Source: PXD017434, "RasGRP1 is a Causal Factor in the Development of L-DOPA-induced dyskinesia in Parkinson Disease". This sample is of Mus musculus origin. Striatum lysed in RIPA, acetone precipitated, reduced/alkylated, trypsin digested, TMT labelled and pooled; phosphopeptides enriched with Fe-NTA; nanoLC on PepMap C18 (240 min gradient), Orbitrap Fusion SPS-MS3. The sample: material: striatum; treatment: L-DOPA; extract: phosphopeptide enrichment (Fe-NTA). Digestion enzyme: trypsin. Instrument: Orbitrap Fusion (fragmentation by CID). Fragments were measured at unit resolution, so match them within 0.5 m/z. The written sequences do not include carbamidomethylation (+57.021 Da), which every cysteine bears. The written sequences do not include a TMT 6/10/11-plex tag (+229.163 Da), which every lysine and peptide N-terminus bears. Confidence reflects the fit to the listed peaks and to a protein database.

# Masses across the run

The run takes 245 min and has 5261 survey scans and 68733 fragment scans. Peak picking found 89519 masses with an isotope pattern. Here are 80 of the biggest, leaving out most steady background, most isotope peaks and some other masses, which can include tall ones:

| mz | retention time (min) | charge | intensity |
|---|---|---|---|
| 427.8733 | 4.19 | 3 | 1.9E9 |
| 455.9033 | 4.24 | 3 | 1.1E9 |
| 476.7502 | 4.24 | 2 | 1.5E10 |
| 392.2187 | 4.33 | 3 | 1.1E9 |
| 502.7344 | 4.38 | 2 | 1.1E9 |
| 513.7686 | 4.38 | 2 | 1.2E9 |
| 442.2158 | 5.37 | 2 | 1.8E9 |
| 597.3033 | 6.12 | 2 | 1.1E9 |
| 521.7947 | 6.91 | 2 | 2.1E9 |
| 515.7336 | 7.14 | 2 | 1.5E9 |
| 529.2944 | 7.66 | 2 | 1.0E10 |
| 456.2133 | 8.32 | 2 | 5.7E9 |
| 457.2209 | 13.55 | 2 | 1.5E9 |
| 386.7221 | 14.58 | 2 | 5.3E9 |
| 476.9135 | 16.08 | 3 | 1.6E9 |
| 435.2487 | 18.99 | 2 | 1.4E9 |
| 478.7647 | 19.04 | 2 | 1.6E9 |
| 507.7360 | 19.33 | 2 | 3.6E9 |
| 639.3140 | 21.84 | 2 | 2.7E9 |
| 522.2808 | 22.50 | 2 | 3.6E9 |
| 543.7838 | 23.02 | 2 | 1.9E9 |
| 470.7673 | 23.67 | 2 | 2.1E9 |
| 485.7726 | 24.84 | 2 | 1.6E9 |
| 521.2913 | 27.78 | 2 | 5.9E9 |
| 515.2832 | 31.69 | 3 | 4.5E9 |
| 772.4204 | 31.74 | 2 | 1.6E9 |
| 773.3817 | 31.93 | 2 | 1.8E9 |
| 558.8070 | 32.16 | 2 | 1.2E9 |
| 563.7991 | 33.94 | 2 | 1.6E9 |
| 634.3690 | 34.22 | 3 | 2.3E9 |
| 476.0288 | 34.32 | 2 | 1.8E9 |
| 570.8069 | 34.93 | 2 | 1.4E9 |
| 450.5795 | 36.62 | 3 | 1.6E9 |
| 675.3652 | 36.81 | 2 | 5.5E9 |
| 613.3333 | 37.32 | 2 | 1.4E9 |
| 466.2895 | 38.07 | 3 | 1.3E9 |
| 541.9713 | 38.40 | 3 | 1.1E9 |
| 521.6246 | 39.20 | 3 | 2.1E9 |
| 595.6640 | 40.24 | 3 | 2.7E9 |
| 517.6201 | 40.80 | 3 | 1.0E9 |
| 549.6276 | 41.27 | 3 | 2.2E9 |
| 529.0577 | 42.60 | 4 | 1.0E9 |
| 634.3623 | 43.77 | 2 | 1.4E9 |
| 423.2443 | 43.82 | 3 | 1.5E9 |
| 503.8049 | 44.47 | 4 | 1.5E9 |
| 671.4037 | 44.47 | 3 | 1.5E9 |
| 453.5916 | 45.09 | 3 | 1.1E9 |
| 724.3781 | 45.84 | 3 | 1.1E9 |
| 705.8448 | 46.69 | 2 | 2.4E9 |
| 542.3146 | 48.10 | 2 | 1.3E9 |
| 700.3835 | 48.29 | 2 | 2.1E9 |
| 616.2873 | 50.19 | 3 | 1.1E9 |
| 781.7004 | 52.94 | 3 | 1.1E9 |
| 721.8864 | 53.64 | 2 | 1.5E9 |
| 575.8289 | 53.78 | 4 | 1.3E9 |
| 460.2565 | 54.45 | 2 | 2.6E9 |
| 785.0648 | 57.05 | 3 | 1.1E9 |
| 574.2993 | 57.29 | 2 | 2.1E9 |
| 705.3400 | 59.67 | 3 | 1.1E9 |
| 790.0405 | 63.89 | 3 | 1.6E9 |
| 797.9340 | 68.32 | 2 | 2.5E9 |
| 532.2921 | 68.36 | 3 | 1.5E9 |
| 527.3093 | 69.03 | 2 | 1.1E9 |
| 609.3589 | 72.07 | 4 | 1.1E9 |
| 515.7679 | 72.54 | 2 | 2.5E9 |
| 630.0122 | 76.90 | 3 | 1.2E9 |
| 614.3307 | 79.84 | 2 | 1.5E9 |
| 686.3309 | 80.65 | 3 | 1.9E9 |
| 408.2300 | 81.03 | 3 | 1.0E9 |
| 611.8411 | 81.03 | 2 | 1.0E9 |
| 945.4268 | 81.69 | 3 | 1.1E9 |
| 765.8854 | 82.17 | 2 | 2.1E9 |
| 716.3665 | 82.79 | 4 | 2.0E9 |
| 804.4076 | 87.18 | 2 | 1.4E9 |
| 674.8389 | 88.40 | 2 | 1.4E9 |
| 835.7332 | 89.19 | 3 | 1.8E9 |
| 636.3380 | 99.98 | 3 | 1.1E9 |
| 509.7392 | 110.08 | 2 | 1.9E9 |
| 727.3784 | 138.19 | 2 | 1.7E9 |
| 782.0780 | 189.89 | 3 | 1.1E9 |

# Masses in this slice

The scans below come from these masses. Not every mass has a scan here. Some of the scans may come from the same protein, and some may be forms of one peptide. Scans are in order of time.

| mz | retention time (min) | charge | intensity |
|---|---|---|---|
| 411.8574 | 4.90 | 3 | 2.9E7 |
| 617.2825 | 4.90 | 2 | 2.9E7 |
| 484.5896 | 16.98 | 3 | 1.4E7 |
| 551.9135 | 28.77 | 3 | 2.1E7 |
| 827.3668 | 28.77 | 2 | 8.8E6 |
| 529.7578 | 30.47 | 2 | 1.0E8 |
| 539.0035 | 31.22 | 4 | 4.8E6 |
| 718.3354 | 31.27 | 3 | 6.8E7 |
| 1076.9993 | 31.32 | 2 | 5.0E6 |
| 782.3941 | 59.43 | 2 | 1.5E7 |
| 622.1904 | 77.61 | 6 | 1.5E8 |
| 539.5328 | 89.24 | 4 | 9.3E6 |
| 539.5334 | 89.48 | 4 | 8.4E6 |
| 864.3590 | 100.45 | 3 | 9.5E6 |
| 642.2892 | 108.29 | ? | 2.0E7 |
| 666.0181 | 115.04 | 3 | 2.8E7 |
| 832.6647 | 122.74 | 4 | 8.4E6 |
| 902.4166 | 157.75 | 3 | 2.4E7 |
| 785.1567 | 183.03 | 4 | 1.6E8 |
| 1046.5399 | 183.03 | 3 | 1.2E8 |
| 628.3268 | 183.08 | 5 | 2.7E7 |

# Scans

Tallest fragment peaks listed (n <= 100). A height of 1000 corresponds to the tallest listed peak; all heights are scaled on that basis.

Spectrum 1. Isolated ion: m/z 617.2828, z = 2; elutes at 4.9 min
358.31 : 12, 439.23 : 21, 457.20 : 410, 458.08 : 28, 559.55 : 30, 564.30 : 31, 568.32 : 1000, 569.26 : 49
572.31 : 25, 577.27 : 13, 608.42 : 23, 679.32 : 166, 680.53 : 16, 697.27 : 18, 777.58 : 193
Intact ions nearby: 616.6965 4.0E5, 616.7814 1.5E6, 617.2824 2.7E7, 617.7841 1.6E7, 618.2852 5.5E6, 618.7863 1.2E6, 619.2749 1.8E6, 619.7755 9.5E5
Putative peptide: QHS(ph)DPGGAR 0.90
Ions assigned:
358.31	b1
457.20	y5
458.08	y5 13C
564.30	b3-H3PO4
568.32	prec-H3PO4++
572.31	y6
608.42	prec-H2O++
679.32	b4-H3PO4
777.58	b4

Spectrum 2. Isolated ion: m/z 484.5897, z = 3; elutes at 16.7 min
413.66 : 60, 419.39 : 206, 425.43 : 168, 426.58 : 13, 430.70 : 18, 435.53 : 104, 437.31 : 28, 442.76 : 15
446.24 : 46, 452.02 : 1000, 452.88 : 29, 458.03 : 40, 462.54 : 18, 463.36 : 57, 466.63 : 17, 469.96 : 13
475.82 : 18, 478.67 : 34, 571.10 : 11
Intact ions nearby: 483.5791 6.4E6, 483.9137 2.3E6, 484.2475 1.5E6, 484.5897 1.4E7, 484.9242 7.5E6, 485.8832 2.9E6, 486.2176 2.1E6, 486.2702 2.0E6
Putative peptide: QGGT(ph)TATRPPR selected as M+1 0.25; or QGGTT(ph)ATRPPR selected as M+1 0.15; or QGGTTAT(ph)RPPR selected as M+1 0.15
Too few site-determining ions to place the modification firmly.
Ions assigned (top candidate):
452.02	prec-H3PO4+++

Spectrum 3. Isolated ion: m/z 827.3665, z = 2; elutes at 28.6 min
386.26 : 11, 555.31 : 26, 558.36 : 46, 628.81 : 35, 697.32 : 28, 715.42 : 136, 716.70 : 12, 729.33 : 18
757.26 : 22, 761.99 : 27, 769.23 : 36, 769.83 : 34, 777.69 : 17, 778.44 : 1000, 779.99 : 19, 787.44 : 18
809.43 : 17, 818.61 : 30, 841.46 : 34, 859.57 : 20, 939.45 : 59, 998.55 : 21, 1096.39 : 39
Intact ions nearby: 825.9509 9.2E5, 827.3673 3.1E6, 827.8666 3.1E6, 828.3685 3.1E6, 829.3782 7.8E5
Putative peptide: RGDS(ph)VDCPPEGR 0.90
Ions assigned:
386.26	b1
555.31	y5
558.36	b3
715.42	y6
778.44	prec-H3PO4++
818.61	prec-H2O++
841.46	b6-H3PO4
939.45	b6
998.55	y9-H3PO4
1096.39	y9

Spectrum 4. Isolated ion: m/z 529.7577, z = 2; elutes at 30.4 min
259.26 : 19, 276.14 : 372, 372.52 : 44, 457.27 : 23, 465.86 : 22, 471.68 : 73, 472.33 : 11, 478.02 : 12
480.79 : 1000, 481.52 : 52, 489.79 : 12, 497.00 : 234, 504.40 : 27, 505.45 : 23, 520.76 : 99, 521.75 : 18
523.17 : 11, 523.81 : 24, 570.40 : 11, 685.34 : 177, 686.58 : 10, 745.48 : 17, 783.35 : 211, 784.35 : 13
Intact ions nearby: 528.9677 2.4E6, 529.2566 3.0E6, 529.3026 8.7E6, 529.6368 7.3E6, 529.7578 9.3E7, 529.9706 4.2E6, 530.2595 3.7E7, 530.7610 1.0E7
Putative peptide: ASS(ph)LDTR 0.60; or AS(ph)SLDTR 0.35
Too few site-determining ions to place the modification firmly.
Ions assigned (top candidate):
276.14	y2
457.27	b3-H3PO4
480.79	prec-H3PO4++
504.40	y4
520.76	prec-H2O++
570.40	b4-H3PO4
685.34	b5-H3PO4
783.35	b5
784.35	b5 13C

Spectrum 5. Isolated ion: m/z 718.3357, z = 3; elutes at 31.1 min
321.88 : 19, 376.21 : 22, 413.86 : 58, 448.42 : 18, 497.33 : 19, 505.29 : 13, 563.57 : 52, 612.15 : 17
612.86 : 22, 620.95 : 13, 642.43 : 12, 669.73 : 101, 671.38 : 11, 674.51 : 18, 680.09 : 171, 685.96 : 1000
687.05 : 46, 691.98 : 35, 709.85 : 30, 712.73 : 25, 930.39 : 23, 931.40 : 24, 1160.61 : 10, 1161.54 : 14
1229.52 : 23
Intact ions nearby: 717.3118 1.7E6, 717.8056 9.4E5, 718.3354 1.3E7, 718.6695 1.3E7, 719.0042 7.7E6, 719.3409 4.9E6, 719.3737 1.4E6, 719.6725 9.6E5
Putative peptide: TGNNQADTES(ph)PSHEK 0.98
Ions assigned:
376.21	y1
413.86	y5++
505.29	y2
563.57	y8-H3PO4++
669.73	y9++
685.96	prec-H3PO4+++
930.39	b7
1160.61	b9
1229.52	b10-H3PO4

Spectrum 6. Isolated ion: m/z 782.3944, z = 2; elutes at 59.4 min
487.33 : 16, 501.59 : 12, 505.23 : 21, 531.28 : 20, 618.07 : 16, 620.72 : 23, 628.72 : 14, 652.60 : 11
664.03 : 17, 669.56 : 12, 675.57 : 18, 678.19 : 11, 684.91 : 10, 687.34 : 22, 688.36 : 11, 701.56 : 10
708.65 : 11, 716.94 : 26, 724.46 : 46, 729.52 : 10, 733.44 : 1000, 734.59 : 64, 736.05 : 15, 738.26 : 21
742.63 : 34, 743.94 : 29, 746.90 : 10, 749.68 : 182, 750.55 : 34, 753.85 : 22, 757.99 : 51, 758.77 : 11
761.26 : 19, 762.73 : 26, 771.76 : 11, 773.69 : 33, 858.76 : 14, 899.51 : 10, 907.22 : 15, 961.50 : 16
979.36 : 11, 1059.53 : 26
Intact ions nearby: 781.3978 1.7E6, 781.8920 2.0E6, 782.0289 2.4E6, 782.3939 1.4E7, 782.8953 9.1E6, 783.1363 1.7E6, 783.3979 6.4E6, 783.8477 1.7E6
Putative peptide: RDYS(ph)IDEK 0.75; or RDY(ph)SIDEK 0.15
Too few site-determining ions to place the modification firmly.
Ions assigned (top candidate):
505.23	y2
961.50	b6-H3PO4
1059.53	b6

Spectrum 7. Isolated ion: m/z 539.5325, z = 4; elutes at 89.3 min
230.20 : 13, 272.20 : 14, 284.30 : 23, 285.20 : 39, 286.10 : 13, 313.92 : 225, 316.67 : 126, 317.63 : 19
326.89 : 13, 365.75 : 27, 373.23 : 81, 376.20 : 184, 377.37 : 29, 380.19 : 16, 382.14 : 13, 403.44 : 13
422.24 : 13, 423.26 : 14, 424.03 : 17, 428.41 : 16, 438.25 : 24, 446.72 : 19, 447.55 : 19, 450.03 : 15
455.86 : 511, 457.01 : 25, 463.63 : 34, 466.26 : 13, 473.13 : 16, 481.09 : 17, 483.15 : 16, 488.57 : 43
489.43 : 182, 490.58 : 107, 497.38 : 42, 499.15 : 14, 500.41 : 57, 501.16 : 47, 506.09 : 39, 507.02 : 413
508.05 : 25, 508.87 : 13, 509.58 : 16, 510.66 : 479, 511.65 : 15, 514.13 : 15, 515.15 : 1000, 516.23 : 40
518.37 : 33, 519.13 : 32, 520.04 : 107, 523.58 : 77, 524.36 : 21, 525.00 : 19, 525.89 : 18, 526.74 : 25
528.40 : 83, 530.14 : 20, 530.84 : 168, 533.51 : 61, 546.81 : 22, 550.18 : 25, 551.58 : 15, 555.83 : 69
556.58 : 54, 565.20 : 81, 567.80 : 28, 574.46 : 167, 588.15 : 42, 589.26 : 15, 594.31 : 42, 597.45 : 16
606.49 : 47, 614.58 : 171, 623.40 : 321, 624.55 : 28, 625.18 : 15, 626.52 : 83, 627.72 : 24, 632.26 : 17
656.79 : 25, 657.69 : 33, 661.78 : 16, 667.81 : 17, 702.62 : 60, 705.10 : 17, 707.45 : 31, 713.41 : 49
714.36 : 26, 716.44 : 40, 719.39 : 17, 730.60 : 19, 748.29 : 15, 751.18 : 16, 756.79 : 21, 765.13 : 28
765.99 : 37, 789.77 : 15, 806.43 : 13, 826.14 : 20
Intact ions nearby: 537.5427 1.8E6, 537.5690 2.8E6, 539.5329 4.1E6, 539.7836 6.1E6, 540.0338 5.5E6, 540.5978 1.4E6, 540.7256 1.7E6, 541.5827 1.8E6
Putative peptide: RYT(ph)LTEGDFHHLK 0.99
Ions assigned:
313.92	y3++
316.67	b3-H3PO4++
373.23	b4-H3PO4++
376.20	y1
377.37	y1 13C
455.86	y5++
488.57	b6-H3PO4++
489.43	y2
510.66	b10+++
515.15	prec-H3PO4++++
528.40	b6-H2O++
574.46	b8-H3PO4++
606.49	y8++
614.58	b8-H2O++
623.40	b8++
626.52	y3
627.72	y3 13C
716.44	b10-H3PO4++

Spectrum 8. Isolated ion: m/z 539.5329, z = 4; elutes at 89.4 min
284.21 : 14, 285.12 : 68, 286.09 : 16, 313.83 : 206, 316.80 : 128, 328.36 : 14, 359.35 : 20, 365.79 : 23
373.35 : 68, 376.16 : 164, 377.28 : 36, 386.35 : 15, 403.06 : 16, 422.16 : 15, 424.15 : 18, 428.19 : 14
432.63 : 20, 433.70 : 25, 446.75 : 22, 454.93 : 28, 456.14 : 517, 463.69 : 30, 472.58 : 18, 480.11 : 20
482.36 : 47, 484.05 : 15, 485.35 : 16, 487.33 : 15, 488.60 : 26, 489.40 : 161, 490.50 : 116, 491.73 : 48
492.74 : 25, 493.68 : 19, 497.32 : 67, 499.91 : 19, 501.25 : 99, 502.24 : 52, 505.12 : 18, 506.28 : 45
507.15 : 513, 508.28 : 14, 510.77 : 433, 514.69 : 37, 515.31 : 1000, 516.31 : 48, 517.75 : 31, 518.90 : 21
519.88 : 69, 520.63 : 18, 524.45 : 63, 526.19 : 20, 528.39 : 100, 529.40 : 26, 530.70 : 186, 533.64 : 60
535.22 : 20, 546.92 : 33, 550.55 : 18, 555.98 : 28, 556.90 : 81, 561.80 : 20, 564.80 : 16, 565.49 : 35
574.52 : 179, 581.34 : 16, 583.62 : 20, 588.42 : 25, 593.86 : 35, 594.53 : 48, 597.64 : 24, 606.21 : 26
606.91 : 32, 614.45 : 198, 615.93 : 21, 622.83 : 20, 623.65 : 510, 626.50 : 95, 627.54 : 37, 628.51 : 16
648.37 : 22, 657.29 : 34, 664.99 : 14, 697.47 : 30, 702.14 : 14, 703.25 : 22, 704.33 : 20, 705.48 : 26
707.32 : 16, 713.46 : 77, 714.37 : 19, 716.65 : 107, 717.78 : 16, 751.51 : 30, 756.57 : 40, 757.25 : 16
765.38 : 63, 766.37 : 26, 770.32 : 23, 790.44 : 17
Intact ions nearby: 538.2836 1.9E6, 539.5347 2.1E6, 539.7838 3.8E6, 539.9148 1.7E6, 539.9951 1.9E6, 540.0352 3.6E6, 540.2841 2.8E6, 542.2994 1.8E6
The same precursor as scan 7 and at about the same time. The peaks in common include scan 7's b8++, b10+++, y1, y2, y3, y3++ and y5++.
Putative peptide: RYT(ph)LTEGDFHHLK 0.95
Ions assigned:
313.83	y3++
316.80	b3-H3PO4++
376.16	y1
377.28	y1 13C
456.14	y5++
489.40	y2
510.77	b10+++
515.31	prec-H3PO4++++
528.39	b6-H2O++
556.90	b7-H2O++
574.52	b8-H3PO4++
614.45	b8-H2O++
623.65	b8++
626.50	y3
627.54	y3 13C
716.65	b10-H3PO4++

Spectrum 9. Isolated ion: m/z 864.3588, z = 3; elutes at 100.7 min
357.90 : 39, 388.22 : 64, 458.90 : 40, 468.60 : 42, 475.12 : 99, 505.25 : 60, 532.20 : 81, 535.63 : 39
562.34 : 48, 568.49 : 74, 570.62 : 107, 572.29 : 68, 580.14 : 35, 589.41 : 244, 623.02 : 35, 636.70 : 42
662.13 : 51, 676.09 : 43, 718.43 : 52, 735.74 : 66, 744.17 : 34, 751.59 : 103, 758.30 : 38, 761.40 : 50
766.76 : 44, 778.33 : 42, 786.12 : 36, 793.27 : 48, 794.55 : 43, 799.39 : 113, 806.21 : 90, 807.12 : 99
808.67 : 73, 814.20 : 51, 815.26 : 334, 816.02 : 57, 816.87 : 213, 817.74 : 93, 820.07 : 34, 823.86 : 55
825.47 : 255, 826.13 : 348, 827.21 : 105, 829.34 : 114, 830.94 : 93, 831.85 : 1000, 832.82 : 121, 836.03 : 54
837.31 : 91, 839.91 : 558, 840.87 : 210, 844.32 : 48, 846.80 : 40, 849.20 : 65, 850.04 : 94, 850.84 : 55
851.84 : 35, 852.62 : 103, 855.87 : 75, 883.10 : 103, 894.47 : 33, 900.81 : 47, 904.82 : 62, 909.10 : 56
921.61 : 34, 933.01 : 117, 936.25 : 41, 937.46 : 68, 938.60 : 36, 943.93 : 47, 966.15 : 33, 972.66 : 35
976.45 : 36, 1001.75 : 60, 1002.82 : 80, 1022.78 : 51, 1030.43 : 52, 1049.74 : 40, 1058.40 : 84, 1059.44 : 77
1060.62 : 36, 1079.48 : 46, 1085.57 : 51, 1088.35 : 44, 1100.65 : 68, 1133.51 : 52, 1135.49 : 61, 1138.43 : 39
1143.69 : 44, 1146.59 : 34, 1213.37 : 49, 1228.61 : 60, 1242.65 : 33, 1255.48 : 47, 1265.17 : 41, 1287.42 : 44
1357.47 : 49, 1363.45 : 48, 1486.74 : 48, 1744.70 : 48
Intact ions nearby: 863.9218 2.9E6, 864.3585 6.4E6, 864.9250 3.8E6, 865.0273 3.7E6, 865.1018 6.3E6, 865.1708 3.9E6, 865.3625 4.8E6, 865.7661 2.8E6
Putative peptide: AGPLGGS(ph)SYEEEEEEEGGGGGER 0.55; or AGPLGGSS(ph)YEEEEEEEGGGGGER 0.30; or AGPLGGSSY(ph)EEEEEEEGGGGGER 0.10
Too few site-determining ions to place the modification firmly.
Ions assigned (top candidate):
475.12	y5
532.20	y6
568.49	b4
589.41	y7
718.43	y8
751.59	b7-H3PO4
799.39	b13-H2O++
823.86	b14-H3PO4++
829.34	y9-H2O
831.85	prec-H3PO4+++
937.46	b15++
976.45	y10
1030.43	b17++
1228.61	b10
1357.47	b11
1363.45	y13
1486.74	b12
1744.70	b14

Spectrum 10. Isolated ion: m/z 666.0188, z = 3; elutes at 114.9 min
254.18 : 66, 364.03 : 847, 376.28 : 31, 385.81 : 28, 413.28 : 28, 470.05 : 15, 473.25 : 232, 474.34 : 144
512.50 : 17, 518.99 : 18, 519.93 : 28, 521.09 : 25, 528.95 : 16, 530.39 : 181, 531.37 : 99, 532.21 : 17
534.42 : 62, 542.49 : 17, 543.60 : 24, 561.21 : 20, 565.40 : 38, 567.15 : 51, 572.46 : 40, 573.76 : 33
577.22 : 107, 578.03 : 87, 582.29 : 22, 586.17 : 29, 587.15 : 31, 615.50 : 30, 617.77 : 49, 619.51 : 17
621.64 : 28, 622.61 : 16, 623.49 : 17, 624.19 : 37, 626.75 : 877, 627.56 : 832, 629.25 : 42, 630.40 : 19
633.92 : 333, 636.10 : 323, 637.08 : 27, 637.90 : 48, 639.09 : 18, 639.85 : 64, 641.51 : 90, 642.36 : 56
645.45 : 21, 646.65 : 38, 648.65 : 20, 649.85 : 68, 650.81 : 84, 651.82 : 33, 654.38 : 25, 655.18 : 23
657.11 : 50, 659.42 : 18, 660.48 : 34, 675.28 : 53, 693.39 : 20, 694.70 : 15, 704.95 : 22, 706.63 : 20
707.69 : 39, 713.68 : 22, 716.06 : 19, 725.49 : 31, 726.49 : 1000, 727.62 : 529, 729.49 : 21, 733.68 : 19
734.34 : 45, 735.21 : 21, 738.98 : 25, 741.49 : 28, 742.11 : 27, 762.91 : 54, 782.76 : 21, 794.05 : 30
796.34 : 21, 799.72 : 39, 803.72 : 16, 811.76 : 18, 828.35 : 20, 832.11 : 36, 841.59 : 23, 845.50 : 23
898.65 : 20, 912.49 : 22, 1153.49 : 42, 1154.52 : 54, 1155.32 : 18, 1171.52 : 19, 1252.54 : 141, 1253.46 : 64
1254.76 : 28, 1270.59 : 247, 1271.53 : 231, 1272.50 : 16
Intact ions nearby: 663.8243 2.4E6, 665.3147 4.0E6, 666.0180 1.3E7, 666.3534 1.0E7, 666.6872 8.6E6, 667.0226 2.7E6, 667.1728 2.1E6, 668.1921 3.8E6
Putative peptide: SAAESIS(ph)ESVPVGPK 0.70; or SAAES(ph)ISESVPVGPK 0.25
Too few site-determining ions to place the modification firmly.
Ions assigned (top candidate):
364.03	y5++
376.28	y1
473.25	y2
530.39	y3
577.22	b9-H2O++
626.75	b10-H2O++
636.10	b10++
704.95	y11++
726.49	y5
727.62	y5 13C
912.49	y7
1171.52	b9
1252.54	b10-H2O
1253.46	b10-H2O 13C
1270.59	b10
1271.53	b10 13C

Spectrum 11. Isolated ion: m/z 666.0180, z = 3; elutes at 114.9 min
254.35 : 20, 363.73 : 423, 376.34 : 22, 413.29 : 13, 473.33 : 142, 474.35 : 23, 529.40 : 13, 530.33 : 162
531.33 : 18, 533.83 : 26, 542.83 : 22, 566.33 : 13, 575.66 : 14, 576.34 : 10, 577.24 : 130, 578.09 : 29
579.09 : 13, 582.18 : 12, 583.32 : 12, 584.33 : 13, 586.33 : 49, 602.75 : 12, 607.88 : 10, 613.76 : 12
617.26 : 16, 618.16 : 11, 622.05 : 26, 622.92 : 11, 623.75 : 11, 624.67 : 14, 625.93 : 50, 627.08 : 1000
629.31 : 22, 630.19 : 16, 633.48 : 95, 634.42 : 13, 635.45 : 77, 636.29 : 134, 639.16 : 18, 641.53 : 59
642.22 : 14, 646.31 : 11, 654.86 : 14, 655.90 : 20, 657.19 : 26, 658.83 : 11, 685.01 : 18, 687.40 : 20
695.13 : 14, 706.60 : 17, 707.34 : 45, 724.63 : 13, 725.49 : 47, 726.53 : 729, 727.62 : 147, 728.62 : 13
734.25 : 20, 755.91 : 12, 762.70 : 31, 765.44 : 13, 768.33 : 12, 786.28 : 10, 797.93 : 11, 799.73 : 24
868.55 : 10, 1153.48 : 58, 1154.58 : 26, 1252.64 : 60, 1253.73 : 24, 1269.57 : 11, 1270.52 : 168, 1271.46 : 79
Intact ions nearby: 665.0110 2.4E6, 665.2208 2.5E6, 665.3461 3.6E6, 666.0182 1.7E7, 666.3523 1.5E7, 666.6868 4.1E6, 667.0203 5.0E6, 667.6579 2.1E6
Putative peptide: SAAES(ph)ISESVPVGPK 0.65; or SAAESIS(ph)ESVPVGPK 0.35
Too few site-determining ions to place the modification firmly.
Ions assigned (top candidate):
363.73	y5++
376.34	y1
473.33	y2
474.35	y2 13C
530.33	y3
531.33	y3 13C
533.83	b8-H2O++
542.83	b8++
577.24	b9-H2O++
586.33	b9++
627.08	b10-H2O++
629.31	y4
633.48	prec-H3PO4+++
635.45	b11-H3PO4++
636.29	b10++
657.19	b5-H3PO4
726.53	y5
727.62	y5 13C
762.70	b13++
1153.48	b9-H2O
1154.58	b9-H2O 13C
1252.64	b10-H2O
1253.73	b10-H2O 13C
1270.52	b10
1271.46	b10 13C

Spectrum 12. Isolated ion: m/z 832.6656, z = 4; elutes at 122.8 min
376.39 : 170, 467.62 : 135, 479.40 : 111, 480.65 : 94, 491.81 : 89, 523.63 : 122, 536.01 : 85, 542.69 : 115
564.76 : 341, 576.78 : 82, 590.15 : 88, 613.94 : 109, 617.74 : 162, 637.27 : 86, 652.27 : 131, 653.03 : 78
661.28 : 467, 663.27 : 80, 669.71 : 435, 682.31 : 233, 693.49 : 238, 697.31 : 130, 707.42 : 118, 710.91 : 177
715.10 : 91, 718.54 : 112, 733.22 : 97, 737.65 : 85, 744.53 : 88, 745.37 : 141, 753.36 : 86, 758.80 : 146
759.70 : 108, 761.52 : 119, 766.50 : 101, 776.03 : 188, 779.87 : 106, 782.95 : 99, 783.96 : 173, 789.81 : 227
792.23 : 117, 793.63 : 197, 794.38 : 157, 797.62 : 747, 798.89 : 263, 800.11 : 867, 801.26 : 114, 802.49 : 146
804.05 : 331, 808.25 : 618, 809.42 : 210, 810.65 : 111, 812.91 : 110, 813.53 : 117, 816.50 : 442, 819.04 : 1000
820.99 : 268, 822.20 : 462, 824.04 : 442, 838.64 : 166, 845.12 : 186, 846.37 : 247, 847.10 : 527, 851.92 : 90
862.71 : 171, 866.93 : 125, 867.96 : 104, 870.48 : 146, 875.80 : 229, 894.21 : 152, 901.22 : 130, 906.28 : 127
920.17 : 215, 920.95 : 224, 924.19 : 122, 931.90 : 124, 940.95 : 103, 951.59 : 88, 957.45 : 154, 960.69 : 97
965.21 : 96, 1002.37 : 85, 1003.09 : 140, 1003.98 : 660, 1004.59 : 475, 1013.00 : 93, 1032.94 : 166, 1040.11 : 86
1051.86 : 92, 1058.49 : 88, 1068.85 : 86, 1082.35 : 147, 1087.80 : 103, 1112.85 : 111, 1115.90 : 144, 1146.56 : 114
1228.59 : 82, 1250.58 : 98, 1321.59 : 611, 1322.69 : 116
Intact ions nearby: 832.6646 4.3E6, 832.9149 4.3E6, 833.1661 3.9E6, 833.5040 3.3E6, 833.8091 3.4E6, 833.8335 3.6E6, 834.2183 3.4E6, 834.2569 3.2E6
Putative peptide: SGDSSGSGSGGGGAAPAFPPPPES(ph)PPALRPK 0.99
Ions assigned:
376.39	y1
661.28	b15++
663.27	b5
669.71	y16+++
745.37	b17++
797.62	y13-H3PO4++
808.25	prec-H3PO4++++
813.53	y5
819.04	b18++
822.20	y23+++
846.37	b8-H2O or y13++
1003.98	y16++ or b22-H2O++
1013.00	b22++
1250.58	b14
1321.59	b15
1322.69	b15 13C

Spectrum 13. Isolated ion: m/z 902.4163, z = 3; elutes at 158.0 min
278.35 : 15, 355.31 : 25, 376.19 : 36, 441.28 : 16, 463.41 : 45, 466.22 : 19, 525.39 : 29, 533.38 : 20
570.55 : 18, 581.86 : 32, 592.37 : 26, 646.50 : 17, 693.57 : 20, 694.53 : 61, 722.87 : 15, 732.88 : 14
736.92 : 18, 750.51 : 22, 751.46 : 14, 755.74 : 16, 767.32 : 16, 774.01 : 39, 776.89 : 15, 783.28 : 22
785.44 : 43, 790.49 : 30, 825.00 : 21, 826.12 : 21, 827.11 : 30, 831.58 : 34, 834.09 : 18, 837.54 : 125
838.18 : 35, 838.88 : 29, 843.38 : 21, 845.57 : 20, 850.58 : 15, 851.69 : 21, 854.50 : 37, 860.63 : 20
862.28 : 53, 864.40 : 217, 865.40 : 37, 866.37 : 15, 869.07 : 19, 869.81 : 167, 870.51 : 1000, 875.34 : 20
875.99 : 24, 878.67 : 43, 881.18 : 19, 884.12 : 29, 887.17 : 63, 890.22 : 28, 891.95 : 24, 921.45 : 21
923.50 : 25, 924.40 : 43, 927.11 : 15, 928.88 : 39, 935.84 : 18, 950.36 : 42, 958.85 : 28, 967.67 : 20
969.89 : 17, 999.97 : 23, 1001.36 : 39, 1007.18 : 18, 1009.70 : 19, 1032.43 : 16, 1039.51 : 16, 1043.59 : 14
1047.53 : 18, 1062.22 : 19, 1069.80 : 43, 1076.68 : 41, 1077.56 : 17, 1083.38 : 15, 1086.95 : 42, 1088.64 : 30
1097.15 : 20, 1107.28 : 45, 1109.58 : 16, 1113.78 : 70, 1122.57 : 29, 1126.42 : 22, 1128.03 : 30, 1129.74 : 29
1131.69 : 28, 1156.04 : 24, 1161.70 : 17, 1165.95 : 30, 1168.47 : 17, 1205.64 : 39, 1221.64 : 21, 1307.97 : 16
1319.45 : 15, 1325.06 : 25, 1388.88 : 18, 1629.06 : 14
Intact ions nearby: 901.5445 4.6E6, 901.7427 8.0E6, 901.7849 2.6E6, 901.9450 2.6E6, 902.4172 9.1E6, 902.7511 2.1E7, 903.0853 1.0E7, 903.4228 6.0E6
Putative peptide: unknown

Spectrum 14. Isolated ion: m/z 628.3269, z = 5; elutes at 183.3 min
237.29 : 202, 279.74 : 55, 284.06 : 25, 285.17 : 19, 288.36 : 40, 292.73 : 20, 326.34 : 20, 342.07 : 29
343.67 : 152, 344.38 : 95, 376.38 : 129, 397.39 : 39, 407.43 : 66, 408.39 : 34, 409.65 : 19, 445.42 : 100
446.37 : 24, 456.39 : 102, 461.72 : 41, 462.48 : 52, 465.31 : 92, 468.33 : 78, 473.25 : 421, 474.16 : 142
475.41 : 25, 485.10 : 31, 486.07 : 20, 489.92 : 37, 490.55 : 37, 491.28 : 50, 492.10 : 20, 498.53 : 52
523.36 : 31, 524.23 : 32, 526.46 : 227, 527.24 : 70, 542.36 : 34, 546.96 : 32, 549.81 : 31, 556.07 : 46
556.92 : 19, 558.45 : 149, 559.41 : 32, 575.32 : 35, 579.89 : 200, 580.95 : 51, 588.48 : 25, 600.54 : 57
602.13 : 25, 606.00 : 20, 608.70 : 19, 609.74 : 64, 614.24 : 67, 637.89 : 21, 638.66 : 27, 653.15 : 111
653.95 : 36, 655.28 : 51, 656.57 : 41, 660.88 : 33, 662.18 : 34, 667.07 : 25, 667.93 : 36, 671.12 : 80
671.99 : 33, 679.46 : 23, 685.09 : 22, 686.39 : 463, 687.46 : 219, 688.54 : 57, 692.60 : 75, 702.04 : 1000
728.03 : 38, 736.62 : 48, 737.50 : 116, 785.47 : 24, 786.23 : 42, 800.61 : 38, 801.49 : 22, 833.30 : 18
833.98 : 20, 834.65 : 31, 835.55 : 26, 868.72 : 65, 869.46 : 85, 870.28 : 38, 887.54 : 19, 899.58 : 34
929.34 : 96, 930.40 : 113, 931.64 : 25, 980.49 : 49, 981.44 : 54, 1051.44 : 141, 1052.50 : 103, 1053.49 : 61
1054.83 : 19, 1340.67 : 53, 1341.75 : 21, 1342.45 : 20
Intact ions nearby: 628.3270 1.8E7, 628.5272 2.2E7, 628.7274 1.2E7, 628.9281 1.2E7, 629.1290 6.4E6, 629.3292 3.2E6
Putative peptide: GTGLQPGEEELPDIAPPLVT(ph)PDEPK 0.99
Ions assigned:
237.29	y2++
376.38	y1
445.42	b3
446.37	b3 13C
456.39	y2-NH3
473.25	y2
474.16	y2 13C
558.45	b4
559.41	b4 13C
653.15	y9++
686.39	b5
687.46	b5 13C
899.58	y14++
1340.67	b11
1341.75	b11 13C

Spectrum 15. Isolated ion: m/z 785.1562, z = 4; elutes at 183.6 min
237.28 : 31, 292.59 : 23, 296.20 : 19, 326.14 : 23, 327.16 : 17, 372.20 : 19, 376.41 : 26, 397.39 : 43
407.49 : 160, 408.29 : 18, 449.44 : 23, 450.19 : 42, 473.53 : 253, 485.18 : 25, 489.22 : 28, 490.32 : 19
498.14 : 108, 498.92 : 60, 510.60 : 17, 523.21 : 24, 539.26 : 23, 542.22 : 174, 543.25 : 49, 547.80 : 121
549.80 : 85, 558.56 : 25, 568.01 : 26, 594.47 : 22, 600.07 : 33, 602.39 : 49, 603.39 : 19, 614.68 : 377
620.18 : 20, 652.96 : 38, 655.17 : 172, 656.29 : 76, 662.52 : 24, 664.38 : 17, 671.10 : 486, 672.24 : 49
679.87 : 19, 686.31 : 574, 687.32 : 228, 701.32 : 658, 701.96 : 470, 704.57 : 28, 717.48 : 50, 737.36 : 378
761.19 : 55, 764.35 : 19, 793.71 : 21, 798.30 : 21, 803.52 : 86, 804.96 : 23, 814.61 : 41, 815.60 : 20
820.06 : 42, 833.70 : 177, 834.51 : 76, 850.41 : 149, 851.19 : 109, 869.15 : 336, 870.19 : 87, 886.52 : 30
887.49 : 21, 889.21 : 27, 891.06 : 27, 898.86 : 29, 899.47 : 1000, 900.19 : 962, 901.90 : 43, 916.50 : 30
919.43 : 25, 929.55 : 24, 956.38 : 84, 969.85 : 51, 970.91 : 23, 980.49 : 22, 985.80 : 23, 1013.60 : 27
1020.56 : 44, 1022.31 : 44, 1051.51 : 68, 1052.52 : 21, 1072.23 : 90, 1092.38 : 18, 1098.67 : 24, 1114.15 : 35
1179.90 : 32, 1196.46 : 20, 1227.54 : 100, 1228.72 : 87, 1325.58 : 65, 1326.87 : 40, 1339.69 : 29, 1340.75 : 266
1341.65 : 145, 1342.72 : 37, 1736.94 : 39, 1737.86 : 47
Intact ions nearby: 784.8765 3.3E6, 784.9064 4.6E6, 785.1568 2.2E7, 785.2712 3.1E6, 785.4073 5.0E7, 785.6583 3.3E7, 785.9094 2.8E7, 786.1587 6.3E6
Same neutral mass as scan 14, at another charge and at about the same time. The peaks in common include scan 14's b5, b11, y1, y2, y2++ and y14++.
Putative peptide: GTGLQPGEEELPDIAPPLVT(ph)PDEPK 0.99
Ions assigned:
237.28	y2++
376.41	y1
449.44	y6-H3PO4++
473.53	y2
498.14	y6++
547.80	y7++
549.80	b9++
602.39	y3
603.39	y3 13C
614.68	b10++
671.10	b11++
686.31	b5
687.32	b5 13C
701.32	y10++
717.48	y4
737.36	y11++
793.71	y12++
814.61	y5
815.60	y5 13C
833.70	b14++
850.41	y14-H3PO4++
869.15	b15++
899.47	y14++
956.38	y15++
1020.56	y16++
1072.23	b19++
1098.67	b9
1227.54	b10
1228.72	b10 13C
1326.87	y23-H3PO4++
1340.75	b11
1341.65	b11 13C
1736.94	b15
1737.86	b15 13C

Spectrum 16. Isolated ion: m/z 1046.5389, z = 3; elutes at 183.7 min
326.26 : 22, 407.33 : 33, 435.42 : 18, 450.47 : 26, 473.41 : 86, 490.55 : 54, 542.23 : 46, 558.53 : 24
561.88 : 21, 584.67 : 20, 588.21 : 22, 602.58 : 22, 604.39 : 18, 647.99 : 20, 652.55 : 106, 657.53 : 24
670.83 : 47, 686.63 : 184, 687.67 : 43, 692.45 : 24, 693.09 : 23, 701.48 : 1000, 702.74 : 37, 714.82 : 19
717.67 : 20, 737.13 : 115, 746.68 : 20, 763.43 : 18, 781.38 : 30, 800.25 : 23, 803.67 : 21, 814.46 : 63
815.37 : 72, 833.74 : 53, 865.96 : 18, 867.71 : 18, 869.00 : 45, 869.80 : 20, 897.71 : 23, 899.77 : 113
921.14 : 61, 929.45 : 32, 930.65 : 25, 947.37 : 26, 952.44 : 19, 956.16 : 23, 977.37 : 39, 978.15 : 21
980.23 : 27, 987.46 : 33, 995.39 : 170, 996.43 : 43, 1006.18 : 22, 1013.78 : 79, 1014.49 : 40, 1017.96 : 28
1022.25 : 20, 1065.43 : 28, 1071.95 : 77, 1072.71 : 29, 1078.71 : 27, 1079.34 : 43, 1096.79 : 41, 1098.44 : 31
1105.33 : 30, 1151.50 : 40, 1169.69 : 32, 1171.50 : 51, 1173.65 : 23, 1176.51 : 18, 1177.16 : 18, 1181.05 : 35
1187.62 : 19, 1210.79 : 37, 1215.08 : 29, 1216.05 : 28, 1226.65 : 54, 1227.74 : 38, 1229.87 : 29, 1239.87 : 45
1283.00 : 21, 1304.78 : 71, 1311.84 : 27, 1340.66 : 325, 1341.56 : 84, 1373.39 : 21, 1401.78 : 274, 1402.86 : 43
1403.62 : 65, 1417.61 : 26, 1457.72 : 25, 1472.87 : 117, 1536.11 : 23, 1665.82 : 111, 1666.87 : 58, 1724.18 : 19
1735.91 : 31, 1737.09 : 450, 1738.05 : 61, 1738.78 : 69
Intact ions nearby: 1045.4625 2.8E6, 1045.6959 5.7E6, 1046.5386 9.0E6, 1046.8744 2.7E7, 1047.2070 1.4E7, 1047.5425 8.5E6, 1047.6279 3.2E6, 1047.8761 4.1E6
Same neutral mass as scan 15, at another charge and at about the same time. Recurring here: scan 15's b11, b15, y2, y5, y10++, y11++, y14++ and y15++.
Putative peptide: GTGLQPGEEELPDIAPPLVT(ph)PDEPK 0.99
Ions assigned:
473.41	y2
558.53	b4
652.55	y10-H3PO4++
686.63	b5
687.67	b5 13C
701.48	y10++
737.13	y11++
814.46	y5
899.77	y14++
956.16	y15++
995.39	y6
996.43	y6 13C
1226.65	y20++
1304.78	y9
1340.66	b11
1341.56	b11 13C
1401.78	y10
1402.86	y10 13C
1472.87	y11
1665.82	b14
1666.87	b14 13C
1737.09	b15
1738.05	b15 13C

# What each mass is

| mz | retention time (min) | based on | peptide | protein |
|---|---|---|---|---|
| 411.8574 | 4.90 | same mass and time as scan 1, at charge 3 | QHS(ph)DPGGAR | Cbarp |
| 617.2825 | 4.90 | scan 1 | QHS(ph)DPGGAR | Cbarp |
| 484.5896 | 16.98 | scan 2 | QGGT(ph)TATRPPR selected as M+1 (only a guess) | Cacna1c, if the peptide is right |
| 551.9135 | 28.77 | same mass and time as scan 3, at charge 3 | RGDS(ph)VDCPPEGR | Cbarp |
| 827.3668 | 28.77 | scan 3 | RGDS(ph)VDCPPEGR | Cbarp |
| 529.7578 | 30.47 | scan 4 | ASS(ph)LDTR (site uncertain) | Cbarp |
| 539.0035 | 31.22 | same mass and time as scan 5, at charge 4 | TGNNQADTES(ph)PSHEK | Cacna1c |
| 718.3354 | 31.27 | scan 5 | TGNNQADTES(ph)PSHEK | Cacna1c |
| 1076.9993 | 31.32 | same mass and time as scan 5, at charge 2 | TGNNQADTES(ph)PSHEK | Cacna1c |
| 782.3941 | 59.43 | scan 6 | RDYS(ph)IDEK (site uncertain) | Cbarp |
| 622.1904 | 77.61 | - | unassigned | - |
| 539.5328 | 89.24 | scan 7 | RYT(ph)LTEGDFHHLK | Cbarp |
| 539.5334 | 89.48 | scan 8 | RYT(ph)LTEGDFHHLK | Cbarp |
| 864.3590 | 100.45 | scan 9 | AGPLGGS(ph)SYEEEEEEEGGGGGER (site uncertain) | Nectin1 |
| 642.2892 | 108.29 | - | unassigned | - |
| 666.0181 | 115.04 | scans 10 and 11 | SAAESIS(ph)ESVPVGPK (site uncertain) | Usp5 |
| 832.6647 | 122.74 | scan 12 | SGDSSGSGSGGGGAAPAFPPPPES(ph)PPALRPK | Cbarp |
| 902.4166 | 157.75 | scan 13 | unassigned | - |
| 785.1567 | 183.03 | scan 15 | GTGLQPGEEELPDIAPPLVT(ph)PDEPK | Usp5 |
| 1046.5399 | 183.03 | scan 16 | GTGLQPGEEELPDIAPPLVT(ph)PDEPK | Usp5 |
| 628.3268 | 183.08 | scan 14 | GTGLQPGEEELPDIAPPLVT(ph)PDEPK | Usp5 |

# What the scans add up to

- Scans 1, 3, 4, 6, 7, 8 and 12: 6 peptides of Voltage-dependent calcium channel beta subunit-associated regulatory protein (Cbarp, Q66L44). These scans cover residues 148-160, 311-317, 455-485, 534-541, 582-590 and 607-618 of its 698 residues.
- Scans 10, 11, 14, 15 and 16: 2 peptides of Ubiquitin carboxyl-terminal hydrolase 5 (Usp5, P56399). These scans cover residues 604-628 and 779-793 of its 858 residues.